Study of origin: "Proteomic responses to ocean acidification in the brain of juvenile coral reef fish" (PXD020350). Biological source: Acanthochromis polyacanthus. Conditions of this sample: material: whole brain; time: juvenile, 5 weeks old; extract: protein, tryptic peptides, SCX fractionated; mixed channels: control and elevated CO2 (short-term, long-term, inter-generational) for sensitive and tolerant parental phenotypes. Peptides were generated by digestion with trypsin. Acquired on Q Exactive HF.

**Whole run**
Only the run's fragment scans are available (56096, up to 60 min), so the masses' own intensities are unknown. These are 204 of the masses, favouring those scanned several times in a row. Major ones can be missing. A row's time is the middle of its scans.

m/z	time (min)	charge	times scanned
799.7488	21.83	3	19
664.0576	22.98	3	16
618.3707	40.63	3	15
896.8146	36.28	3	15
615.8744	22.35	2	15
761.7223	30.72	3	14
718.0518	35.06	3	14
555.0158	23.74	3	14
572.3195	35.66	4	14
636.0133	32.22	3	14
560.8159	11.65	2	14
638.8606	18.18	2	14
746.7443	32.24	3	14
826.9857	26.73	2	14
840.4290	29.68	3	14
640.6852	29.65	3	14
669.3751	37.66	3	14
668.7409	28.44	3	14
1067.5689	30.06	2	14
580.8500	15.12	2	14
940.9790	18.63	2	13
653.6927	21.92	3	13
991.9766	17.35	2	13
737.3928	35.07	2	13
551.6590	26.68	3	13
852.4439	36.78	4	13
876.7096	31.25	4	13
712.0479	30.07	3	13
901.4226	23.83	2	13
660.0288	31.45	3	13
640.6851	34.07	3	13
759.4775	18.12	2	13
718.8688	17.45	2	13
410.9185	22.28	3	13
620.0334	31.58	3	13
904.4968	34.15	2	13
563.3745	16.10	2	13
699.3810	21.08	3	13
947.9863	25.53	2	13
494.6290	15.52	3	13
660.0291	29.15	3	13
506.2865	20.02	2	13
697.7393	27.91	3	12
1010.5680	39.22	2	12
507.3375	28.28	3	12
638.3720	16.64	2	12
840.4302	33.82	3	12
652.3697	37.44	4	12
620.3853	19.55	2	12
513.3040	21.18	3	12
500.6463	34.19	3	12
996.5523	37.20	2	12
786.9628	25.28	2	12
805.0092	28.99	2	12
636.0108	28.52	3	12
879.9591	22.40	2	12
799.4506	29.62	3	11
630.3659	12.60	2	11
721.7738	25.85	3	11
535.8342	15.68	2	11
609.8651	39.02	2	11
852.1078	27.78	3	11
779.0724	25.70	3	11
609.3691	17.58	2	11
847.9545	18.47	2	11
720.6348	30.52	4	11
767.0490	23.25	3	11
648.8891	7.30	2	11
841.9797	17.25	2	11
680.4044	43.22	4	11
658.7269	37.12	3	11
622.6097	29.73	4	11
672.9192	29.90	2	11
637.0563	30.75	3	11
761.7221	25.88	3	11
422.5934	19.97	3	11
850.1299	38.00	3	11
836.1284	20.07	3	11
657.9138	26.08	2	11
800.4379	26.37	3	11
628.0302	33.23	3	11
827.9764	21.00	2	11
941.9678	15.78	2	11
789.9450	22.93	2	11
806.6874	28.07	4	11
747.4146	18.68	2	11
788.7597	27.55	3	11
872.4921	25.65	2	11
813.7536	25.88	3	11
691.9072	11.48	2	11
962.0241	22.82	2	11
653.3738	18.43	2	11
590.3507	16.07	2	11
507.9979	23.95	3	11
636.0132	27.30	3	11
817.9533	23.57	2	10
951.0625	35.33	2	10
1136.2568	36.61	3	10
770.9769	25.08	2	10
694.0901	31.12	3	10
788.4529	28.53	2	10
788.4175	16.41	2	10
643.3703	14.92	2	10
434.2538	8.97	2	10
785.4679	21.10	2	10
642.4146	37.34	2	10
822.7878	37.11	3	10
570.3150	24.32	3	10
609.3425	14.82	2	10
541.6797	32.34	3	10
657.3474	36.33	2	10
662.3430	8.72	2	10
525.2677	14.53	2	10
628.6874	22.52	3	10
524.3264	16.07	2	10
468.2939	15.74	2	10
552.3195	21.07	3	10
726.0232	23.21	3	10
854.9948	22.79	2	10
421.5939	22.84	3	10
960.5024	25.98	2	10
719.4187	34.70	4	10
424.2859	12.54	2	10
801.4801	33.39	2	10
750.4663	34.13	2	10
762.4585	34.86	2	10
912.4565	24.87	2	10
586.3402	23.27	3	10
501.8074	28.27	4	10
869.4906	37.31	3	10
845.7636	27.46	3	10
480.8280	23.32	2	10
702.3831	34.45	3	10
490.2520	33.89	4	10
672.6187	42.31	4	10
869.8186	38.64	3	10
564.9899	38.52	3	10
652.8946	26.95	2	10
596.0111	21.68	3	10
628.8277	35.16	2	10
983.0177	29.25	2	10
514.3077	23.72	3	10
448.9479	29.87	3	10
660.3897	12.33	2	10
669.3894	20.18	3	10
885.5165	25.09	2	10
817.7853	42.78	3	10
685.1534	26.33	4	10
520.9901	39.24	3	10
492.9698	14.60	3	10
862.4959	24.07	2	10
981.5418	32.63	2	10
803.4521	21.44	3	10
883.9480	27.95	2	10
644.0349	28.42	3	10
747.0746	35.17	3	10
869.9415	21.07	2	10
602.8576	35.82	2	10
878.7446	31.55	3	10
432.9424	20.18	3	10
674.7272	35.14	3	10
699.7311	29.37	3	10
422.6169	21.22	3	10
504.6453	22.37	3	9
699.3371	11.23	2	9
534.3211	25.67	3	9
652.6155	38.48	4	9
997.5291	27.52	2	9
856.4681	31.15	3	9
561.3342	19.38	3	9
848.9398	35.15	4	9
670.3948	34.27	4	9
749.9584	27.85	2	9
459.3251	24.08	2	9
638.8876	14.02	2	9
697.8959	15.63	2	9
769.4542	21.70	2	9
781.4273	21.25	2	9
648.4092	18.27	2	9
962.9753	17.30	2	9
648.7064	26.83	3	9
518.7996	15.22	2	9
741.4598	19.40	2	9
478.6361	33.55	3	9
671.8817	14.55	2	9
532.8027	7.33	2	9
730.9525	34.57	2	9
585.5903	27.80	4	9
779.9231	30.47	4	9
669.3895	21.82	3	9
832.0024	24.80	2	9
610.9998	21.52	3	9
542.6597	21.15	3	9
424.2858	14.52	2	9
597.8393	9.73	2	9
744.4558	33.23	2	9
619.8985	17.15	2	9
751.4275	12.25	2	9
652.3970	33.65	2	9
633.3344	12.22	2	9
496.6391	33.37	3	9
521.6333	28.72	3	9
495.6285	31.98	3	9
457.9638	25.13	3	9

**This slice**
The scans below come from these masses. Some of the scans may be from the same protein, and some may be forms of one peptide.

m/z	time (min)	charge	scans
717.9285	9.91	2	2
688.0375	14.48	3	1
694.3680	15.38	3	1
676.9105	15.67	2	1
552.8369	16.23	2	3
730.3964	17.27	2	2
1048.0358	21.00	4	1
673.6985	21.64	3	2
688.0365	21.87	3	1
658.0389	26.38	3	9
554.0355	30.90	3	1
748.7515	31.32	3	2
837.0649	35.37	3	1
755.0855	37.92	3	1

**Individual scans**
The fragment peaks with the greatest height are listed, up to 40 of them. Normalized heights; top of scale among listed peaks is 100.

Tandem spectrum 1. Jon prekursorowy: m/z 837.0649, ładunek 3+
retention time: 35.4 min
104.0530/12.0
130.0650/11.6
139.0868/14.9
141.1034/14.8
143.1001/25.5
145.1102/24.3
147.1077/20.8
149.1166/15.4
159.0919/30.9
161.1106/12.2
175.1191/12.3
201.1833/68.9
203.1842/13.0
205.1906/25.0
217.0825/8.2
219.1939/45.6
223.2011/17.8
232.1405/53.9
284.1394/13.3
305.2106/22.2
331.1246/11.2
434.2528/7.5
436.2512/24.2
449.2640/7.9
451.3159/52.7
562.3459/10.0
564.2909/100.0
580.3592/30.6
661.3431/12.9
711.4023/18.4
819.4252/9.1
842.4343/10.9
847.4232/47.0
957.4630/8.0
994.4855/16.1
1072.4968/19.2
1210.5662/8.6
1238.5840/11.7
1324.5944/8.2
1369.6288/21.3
Proposed sequence: (+304.21)-GSDPWFTDNIDDMMEK(+304.21) - near certain
Annotation: 564.2909 (b3) | 451.3159 (y1) | 847.4232 (b5) | 159.0919 (imm. W) | 580.3592 (y2) | 305.2106 (whole tag) | 1072.4968 (y6) | 711.4023 (y3) | 994.4855 (b6) | 284.1394 (internal PW) | 661.3431 (b4) | 104.0530 (imm. M) | 331.1246 (internal TDN) | 842.4343 (y4) | 562.3459 (y2-H2O) | 819.4252 (a5) | 1210.5662 (b8) | 217.0825 (internal TD) | 1324.5944 (b9) | 957.4630 (y5) | 449.2640 (b2)

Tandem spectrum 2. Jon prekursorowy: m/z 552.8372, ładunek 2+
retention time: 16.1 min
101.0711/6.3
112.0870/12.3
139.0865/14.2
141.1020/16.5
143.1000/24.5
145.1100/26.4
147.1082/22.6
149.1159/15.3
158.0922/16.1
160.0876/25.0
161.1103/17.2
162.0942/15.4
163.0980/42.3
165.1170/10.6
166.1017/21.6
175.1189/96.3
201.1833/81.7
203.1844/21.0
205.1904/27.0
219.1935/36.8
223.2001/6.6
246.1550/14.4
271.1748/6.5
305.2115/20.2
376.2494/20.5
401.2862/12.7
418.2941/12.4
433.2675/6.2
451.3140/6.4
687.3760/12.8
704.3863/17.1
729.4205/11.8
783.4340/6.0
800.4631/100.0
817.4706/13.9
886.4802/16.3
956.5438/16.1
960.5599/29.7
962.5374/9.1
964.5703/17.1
Proposed sequence: (+304.21)-AQAELLR - very likely
Annotation: 175.1189 (y1) | 376.2494 (b1) | 305.2115 (whole tag) | 704.3863 (b4) | 158.0922 (y1-NH3) | 817.4706 (b5) | 401.2862 (y3) | 112.0870 (imm. R-NH3) | 729.4205 (y6) | 271.1748 (y2-NH3) | 101.0711 (imm. Q)

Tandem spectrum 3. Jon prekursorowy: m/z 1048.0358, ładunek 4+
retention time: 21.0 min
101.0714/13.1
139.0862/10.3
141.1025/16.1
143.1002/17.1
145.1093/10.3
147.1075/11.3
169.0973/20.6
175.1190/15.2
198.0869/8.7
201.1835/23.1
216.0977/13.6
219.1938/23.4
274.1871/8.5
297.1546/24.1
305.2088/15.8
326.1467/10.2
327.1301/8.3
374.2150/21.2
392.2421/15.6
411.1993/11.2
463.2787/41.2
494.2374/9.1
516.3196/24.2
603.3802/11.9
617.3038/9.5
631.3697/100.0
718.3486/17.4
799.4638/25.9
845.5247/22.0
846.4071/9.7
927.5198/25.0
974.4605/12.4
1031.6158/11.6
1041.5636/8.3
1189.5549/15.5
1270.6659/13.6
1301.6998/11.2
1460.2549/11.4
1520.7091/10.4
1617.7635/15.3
Proposed sequence: (+304.21)-SAPAPAQNTQPAIMK(+304.21)PTEEPPAYSQQQTQDQAR picked at isotope +1 - near certain
Annotation: 631.3697 (b4) | 463.2787 (b2) | 799.4638 (b6) | 927.5198 (b7) | 297.1546 (internal PAQ) | 845.5247 (internal PAIMK(+304.21)) | 374.2150 (y3) | 169.0973 (internal AP) | 718.3486 (y6) | 141.1025 (internal AP-CO) | 392.2421 (b1) | 1189.5549 (y10) | 1617.7635 (y14) | 175.1190 (y1) | 216.0977 (internal NT) | 1270.6659 (b10) | 101.0714 (imm. Q) | 974.4605 (y8) | 603.3802 (a4) | 411.1993 (internal PAQN) | 1520.7091 (y13) | 846.4071 (y7) | 617.3038 (y5) | 198.0869 (internal NT-H2O) | 1041.5636 (b8)

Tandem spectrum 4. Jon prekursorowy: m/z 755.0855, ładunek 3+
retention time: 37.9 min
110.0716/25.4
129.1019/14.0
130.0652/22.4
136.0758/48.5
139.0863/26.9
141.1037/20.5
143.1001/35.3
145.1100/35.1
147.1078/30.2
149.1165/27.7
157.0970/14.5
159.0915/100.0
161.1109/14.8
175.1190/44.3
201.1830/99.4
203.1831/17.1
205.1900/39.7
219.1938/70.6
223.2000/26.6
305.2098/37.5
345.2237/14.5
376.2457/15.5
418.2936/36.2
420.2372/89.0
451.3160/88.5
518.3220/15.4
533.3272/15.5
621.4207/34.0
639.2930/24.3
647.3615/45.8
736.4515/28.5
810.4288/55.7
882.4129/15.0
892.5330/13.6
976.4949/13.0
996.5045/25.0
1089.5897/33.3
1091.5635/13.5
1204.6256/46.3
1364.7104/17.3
Proposed sequence: (+304.21)-AAAEYWLNFGVDGIK(+304.21) picked at isotope +1 - near certain
Annotation: 159.0915 (imm. W) | 451.3160 (y1) | 810.4288 (b5) | 136.0758 (imm. Y) | 647.3615 (b4) | 305.2098 (whole tag) | 621.4207 (y3) | 736.4515 (y4) | 996.5045 (b6) | 376.2457 (b1) | 518.3220 (b3) | 892.5330 (y6) | 1091.5635 (b7-H2O)

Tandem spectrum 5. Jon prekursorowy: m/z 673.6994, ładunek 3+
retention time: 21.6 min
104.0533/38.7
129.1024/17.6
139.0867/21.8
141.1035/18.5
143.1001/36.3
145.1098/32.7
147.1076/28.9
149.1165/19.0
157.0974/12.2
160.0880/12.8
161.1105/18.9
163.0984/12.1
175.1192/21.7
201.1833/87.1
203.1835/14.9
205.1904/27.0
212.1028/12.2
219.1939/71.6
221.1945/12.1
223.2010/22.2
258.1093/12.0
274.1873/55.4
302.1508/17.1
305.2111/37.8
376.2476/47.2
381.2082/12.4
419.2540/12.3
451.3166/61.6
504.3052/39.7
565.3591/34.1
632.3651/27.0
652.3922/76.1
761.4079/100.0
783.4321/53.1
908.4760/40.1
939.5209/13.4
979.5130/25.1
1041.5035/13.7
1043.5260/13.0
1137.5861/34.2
Proposed sequence: (+304.21)-AQQEFATGVMSNK(+304.21) - near certain
Annotation: 761.4079 (b4) | 652.3922 (y3) | 451.3166 (y1) | 783.4321 (y4) | 376.2476 (b1) | 908.4760 (b5) | 504.3052 (b2) | 104.0533 (imm. M) | 305.2111 (whole tag) | 1137.5861 (b8) | 565.3591 (y2) | 632.3651 (b3) | 979.5130 (b6) | 129.1024 (internal GV-CO) | 939.5209 (y6) | 157.0974 (internal GV) | 258.1093 (internal QE)

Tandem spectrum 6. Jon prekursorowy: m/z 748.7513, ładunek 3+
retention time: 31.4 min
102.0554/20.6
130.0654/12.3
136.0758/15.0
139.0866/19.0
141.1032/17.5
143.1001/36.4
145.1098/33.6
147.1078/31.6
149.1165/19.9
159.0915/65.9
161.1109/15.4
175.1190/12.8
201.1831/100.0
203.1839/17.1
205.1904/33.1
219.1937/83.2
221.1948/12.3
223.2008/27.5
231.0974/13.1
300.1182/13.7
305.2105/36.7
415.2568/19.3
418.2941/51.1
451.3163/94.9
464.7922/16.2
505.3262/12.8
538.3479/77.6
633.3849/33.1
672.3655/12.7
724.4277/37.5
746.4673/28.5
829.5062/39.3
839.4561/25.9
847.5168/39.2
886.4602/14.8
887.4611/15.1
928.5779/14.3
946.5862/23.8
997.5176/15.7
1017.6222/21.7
Proposed sequence: (+304.21)-LSQLTVATESADWSK(+304.21) - near certain
Annotation: 451.3163 (y1) | 538.3479 (y2) | 159.0915 (imm. W) | 418.2941 (b1) | 829.5062 (b5-H2O) | 847.5168 (b5) | 724.4277 (y3) | 305.2105 (whole tag) | 633.3849 (b3) | 746.4673 (b4) | 839.4561 (y4) | 946.5862 (b6) | 1017.6222 (b7) | 102.0554 (imm. E) | 997.5176 (y6) | 928.5779 (b6-H2O) | 231.0974 (internal TE) | 505.3262 (b2)

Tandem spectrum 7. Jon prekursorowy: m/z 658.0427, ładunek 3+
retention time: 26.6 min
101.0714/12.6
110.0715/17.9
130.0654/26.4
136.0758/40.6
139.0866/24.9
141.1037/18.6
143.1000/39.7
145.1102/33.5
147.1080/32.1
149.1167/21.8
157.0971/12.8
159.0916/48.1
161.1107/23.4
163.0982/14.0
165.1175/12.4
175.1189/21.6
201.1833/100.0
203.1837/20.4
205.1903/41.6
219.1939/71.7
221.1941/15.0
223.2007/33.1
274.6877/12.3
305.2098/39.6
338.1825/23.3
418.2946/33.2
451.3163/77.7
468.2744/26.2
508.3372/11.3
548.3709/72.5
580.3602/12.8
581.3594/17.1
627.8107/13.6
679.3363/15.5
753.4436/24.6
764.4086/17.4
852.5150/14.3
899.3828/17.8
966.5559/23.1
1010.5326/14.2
Proposed sequence: (+304.21)-YITAVNWGSQPK(+304.21) - near certain
Annotation: 451.3163 (y1) | 548.3709 (y2) | 159.0916 (imm. W) | 136.0758 (imm. Y) | 305.2098 (whole tag) | 468.2744 (b1) | 753.4436 (b4) | 966.5559 (b6) | 581.3594 (b2) | 852.5150 (b5) | 101.0714 (imm. Q) | 274.6877 (y2++)

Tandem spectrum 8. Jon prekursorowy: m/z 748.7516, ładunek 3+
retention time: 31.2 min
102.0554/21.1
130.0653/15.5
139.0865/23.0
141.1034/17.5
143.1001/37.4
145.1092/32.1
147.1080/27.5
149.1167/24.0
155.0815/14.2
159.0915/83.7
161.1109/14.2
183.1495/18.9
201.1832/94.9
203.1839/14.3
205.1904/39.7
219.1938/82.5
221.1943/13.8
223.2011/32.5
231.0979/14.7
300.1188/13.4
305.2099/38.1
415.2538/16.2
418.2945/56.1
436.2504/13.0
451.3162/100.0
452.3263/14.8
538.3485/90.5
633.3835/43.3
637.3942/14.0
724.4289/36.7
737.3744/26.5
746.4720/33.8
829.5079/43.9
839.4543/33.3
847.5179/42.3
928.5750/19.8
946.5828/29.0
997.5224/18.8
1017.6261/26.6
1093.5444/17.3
Same precursor as scan 6 and at about the same time. Recurring here: that scan's b5, b6, b7, y1, y2, y3, y4 and y6.
Proposed sequence: (+304.21)-LSQLTVATESADWSK(+304.21) - near certain
Annotation: 451.3162 (y1) | 538.3485 (y2) | 159.0915 (imm. W) | 418.2945 (b1) | 829.5079 (b5-H2O) | 633.3835 (b3) | 847.5179 (b5) | 305.2099 (whole tag) | 724.4289 (y3) | 746.4720 (b4) | 839.4543 (y4) | 946.5828 (b6) | 1017.6261 (b7) | 102.0554 (imm. E) | 928.5750 (b6-H2O) | 997.5224 (y6) | 231.0979 (internal TE)

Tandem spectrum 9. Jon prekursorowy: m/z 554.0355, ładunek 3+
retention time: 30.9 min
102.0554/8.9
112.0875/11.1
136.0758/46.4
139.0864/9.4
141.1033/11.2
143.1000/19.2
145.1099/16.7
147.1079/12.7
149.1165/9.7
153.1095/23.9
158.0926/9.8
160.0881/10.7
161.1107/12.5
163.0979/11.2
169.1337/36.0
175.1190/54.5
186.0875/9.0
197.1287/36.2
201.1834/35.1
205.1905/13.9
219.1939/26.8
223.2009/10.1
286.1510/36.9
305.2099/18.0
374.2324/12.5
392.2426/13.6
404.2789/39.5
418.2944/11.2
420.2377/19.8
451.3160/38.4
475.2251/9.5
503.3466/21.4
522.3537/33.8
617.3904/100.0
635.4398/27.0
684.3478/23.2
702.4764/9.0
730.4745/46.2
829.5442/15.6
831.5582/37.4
Proposed sequence: (+304.21)-VVNIVPVIAK(+304.21) - near certain
Annotation: 617.3904 (b3) | 730.4745 (b4) | 404.2789 (b1) | 451.3160 (y1) | 831.5582 (y5) | 522.3537 (y2) | 635.4398 (y3) | 503.3466 (b2) | 305.2099 (whole tag) | 829.5442 (b5) | 702.4764 (a4)

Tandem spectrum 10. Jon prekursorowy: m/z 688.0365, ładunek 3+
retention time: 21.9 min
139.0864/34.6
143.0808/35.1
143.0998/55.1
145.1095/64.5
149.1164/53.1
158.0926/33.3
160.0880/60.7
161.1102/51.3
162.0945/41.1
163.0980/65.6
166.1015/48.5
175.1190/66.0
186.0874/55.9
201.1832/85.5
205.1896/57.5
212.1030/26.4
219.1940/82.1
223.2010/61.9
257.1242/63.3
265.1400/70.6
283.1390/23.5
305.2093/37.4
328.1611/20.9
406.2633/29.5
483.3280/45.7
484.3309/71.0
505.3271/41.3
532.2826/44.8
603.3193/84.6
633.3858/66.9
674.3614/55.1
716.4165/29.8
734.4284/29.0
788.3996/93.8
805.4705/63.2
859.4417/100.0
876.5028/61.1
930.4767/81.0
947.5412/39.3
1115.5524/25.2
Proposed sequence: (+304.21)-TVQTAAANAAANAATNAAR - near certain
Annotation: 859.4417 (y9) | 788.3996 (y8) | 603.3193 (y6) | 930.4767 (y10) | 633.3858 (b3) | 175.1190 (y1) | 257.1242 (internal AAN) | 805.4705 (b5) | 876.5028 (b6) | 186.0874 (internal AN) | 674.3614 (y7) | 532.2826 (y5) | 505.3271 (b2) | 947.5412 (b7) | 305.2093 (whole tag) | 143.0808 (internal AA) | 158.0926 (y1-NH3) | 716.4165 (b4-H2O) | 406.2633 (b1) | 734.4284 (b4) | 1115.5524 (y12) | 328.1611 (internal AAAN)

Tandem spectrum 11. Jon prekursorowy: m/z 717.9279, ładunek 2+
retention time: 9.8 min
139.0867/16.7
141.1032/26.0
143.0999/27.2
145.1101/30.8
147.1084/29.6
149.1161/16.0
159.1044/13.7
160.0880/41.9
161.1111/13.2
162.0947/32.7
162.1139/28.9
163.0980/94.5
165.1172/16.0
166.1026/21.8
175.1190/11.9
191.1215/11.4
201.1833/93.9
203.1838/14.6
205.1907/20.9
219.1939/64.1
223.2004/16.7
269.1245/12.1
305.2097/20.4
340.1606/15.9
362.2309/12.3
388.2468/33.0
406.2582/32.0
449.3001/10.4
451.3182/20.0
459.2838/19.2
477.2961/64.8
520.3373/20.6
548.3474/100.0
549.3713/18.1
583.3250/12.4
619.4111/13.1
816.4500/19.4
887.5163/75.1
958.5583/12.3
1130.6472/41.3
Proposed sequence: (+304.21)-TAAPGNAPK(+304.21) - near certain
Annotation: 887.5163 (y6) | 477.2961 (b2) | 406.2582 (b1) | 520.3373 (a3) | 305.2097 (whole tag) | 451.3182 (y1) | 816.4500 (b6) | 459.2838 (b2-H2O) | 340.1606 (internal APGN) | 619.4111 (y3) | 958.5583 (y7) | 269.1245 (internal PGN) | 449.3001 (a2)

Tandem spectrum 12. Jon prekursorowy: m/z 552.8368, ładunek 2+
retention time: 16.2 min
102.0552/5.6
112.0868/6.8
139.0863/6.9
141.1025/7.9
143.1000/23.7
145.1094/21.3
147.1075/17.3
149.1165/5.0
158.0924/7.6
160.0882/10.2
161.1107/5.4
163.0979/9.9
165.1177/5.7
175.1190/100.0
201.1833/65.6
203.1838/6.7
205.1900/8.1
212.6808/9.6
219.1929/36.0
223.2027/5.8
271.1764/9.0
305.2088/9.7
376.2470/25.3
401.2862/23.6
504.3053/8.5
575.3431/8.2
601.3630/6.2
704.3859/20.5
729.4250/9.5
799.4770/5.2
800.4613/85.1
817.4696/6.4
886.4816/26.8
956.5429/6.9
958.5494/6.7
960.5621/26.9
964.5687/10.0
The same precursor as scan 2 and at about the same time. The peaks in common include scan 2's b1, b4, b5, y1, y3 and y6.
Proposed sequence: (+304.21)-AQAELLR - near certain
Annotation: 175.1190 (y1) | 376.2470 (b1) | 401.2862 (y3) | 704.3859 (b4) | 729.4250 (y6) | 271.1764 (y2-NH3) | 504.3053 (b2) | 575.3431 (b3) | 158.0924 (y1-NH3) | 112.0868 (imm. R-NH3) | 817.4696 (b5) | 601.3630 (y5) | 102.0552 (imm. E)

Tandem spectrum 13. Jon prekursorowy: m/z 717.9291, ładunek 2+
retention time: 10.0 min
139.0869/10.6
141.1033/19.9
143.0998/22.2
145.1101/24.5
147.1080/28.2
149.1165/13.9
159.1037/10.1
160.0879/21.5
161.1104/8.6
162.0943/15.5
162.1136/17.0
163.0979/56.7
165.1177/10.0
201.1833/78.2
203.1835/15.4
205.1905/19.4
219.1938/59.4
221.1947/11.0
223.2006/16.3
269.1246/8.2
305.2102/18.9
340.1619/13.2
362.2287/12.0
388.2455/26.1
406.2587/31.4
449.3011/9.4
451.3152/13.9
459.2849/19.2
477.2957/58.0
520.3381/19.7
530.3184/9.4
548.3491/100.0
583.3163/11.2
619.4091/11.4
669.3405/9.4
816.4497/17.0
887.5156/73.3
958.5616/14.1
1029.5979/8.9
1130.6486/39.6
Same precursor as scan 11 and at about the same time. Recurring here: scan 11's b1, b2, b6, y1, y3, y6 and y7.
Proposed sequence: (+304.21)-TAAPGNAPK(+304.21) - near certain
Annotation: 887.5156 (y6) | 477.2957 (b2) | 406.2587 (b1) | 520.3381 (a3) | 459.2849 (b2-H2O) | 305.2102 (whole tag) | 816.4497 (b6) | 958.5616 (y7) | 451.3152 (y1) | 340.1619 (internal APGN) | 619.4091 (y3) | 530.3184 (b3-H2O) | 449.3011 (a2) | 1029.5979 (y8) | 269.1246 (internal PGN)

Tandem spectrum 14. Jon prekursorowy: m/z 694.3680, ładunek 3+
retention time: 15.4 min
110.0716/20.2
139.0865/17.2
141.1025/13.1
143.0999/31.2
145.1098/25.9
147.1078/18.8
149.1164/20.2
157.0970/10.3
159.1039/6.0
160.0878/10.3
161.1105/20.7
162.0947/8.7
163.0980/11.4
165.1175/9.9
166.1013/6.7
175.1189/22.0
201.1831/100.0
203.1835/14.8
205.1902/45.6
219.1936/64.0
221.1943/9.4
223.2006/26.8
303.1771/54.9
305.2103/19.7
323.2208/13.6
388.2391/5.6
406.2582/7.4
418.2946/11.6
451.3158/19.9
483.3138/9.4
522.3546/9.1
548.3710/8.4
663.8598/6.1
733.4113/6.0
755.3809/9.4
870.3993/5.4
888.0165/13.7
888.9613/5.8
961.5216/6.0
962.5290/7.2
Proposed sequence: (+304.21)-IK(+304.21)DMDDLHSDQR - near certain
Annotation: 303.1771 (y2) | 175.1189 (y1) | 110.0716 (imm. H) | 305.2103 (whole tag) | 418.2946 (b1) | 483.3138 (b3++) | 755.3809 (y6) | 663.8598 (b6++) | 870.3993 (y7)

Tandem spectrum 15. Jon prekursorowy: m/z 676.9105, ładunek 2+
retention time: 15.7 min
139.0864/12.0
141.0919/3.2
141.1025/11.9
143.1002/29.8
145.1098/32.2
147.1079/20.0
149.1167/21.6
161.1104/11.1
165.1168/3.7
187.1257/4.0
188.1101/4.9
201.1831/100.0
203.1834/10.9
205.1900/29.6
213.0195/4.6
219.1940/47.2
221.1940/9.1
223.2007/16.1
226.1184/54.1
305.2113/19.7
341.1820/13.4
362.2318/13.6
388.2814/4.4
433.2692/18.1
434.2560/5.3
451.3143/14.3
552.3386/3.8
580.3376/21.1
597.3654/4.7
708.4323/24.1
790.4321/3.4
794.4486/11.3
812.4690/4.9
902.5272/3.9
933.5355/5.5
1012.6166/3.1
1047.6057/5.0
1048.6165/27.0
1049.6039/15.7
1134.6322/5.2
Proposed sequence: unknown

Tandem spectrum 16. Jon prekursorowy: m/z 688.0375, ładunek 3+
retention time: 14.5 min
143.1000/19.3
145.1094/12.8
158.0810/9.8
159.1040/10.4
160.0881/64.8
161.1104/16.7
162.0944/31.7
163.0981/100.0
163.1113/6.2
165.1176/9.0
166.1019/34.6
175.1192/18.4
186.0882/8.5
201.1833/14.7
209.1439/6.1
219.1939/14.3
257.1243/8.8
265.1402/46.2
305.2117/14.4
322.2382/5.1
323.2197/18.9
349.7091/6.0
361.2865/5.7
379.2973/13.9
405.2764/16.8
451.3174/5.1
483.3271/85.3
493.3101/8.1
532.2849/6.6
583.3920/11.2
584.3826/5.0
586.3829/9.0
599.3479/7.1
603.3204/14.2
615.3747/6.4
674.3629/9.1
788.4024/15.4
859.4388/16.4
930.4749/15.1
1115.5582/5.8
Same precursor as scan 10, but 7 min earlier. Shared peaks include scan 10's y1, y5, y6, y7, y8, y9, y10 and y12.
Proposed sequence: (+304.21)-TVQTAAANAAANAATNAAR - very likely
Annotation: 175.1192 (y1) | 859.4388 (y9) | 788.4024 (y8) | 930.4749 (y10) | 305.2117 (whole tag) | 603.3204 (y6) | 674.3629 (y7) | 532.2849 (y5) | 615.3747 (b3-H2O) | 1115.5582 (y12)

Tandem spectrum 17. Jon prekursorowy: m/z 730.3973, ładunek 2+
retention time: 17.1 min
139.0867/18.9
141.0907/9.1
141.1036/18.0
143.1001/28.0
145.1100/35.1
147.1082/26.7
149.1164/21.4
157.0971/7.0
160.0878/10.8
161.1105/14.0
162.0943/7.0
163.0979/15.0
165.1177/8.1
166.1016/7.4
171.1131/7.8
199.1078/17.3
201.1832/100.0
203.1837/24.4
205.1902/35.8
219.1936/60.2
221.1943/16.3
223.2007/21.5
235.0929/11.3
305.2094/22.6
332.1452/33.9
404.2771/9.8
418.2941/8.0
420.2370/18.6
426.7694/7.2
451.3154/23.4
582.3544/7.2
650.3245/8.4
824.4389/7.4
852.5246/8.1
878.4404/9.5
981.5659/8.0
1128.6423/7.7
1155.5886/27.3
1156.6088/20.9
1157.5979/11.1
Proposed sequence: (+304.21)-DTEIDMK(+304.21) - very likely
Annotation: 451.3154 (y1) | 305.2094 (whole tag) | 420.2370 (b1) | 878.4404 (b5) | 650.3245 (b3) | 582.3544 (y2)

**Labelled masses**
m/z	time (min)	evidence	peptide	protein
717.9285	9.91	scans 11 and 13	(+304.21)-TAAPGNAPK(+304.21)	SCAMP1
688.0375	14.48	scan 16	(+304.21)-TVQTAAANAAANAATNAAR	SCAMP1
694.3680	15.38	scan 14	(+304.21)-IK(+304.21)DMDDLHSDQR	Solute carrier family 3 member 2a (A0A3Q1GW80)
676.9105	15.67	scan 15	unassigned	-
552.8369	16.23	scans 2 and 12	(+304.21)-AQAELLR	SCAMP1
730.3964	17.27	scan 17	(+304.21)-DTEIDMK(+304.21)	Solute carrier family 3 member 2a (A0A3Q1GW80)
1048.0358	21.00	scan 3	(+304.21)-SAPAPAQNTQPAIMK(+304.21)PTEEPPAYSQQQTQDQAR picked at isotope +1	SCAMP1
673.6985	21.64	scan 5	(+304.21)-AQQEFATGVMSNK(+304.21)	SCAMP1
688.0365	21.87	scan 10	(+304.21)-TVQTAAANAAANAATNAAR	SCAMP1
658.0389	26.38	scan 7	(+304.21)-YITAVNWGSQPK(+304.21)	Solute carrier family 3 member 2a (A0A3Q1GW80)
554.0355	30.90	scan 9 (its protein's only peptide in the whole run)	(+304.21)-VVNIVPVIAK(+304.21)	Septin-9-like (A0A3Q1GR90) (rests on one peptide)
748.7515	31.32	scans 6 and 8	(+304.21)-LSQLTVATESADWSK(+304.21)	Solute carrier family 3 member 2a (A0A3Q1GW80)
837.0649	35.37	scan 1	(+304.21)-GSDPWFTDNIDDMMEK(+304.21)	Solute carrier family 3 member 2a (A0A3Q1GW80)
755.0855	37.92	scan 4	(+304.21)-AAAEYWLNFGVDGIK(+304.21) picked at isotope +1	Solute carrier family 3 member 2a (A0A3Q1GW80)

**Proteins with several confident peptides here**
- Scans 1, 4, 6, 7, 8, 14 and 17: 6 peptides of Solute carrier family 3 member 2a (A0A3Q1GW80). These scans cover residues 4-10, 199-214, 217-246, 277-288 and 418-429 of its 484 residues.
- Scans 2, 3, 5, 10, 11, 12, 13 and 16: 5 peptides of Secretory carrier-associated membrane protein (SCAMP1, A0A3Q1FUX6). These scans cover residues 46-94 and 305-336 of its 343 residues.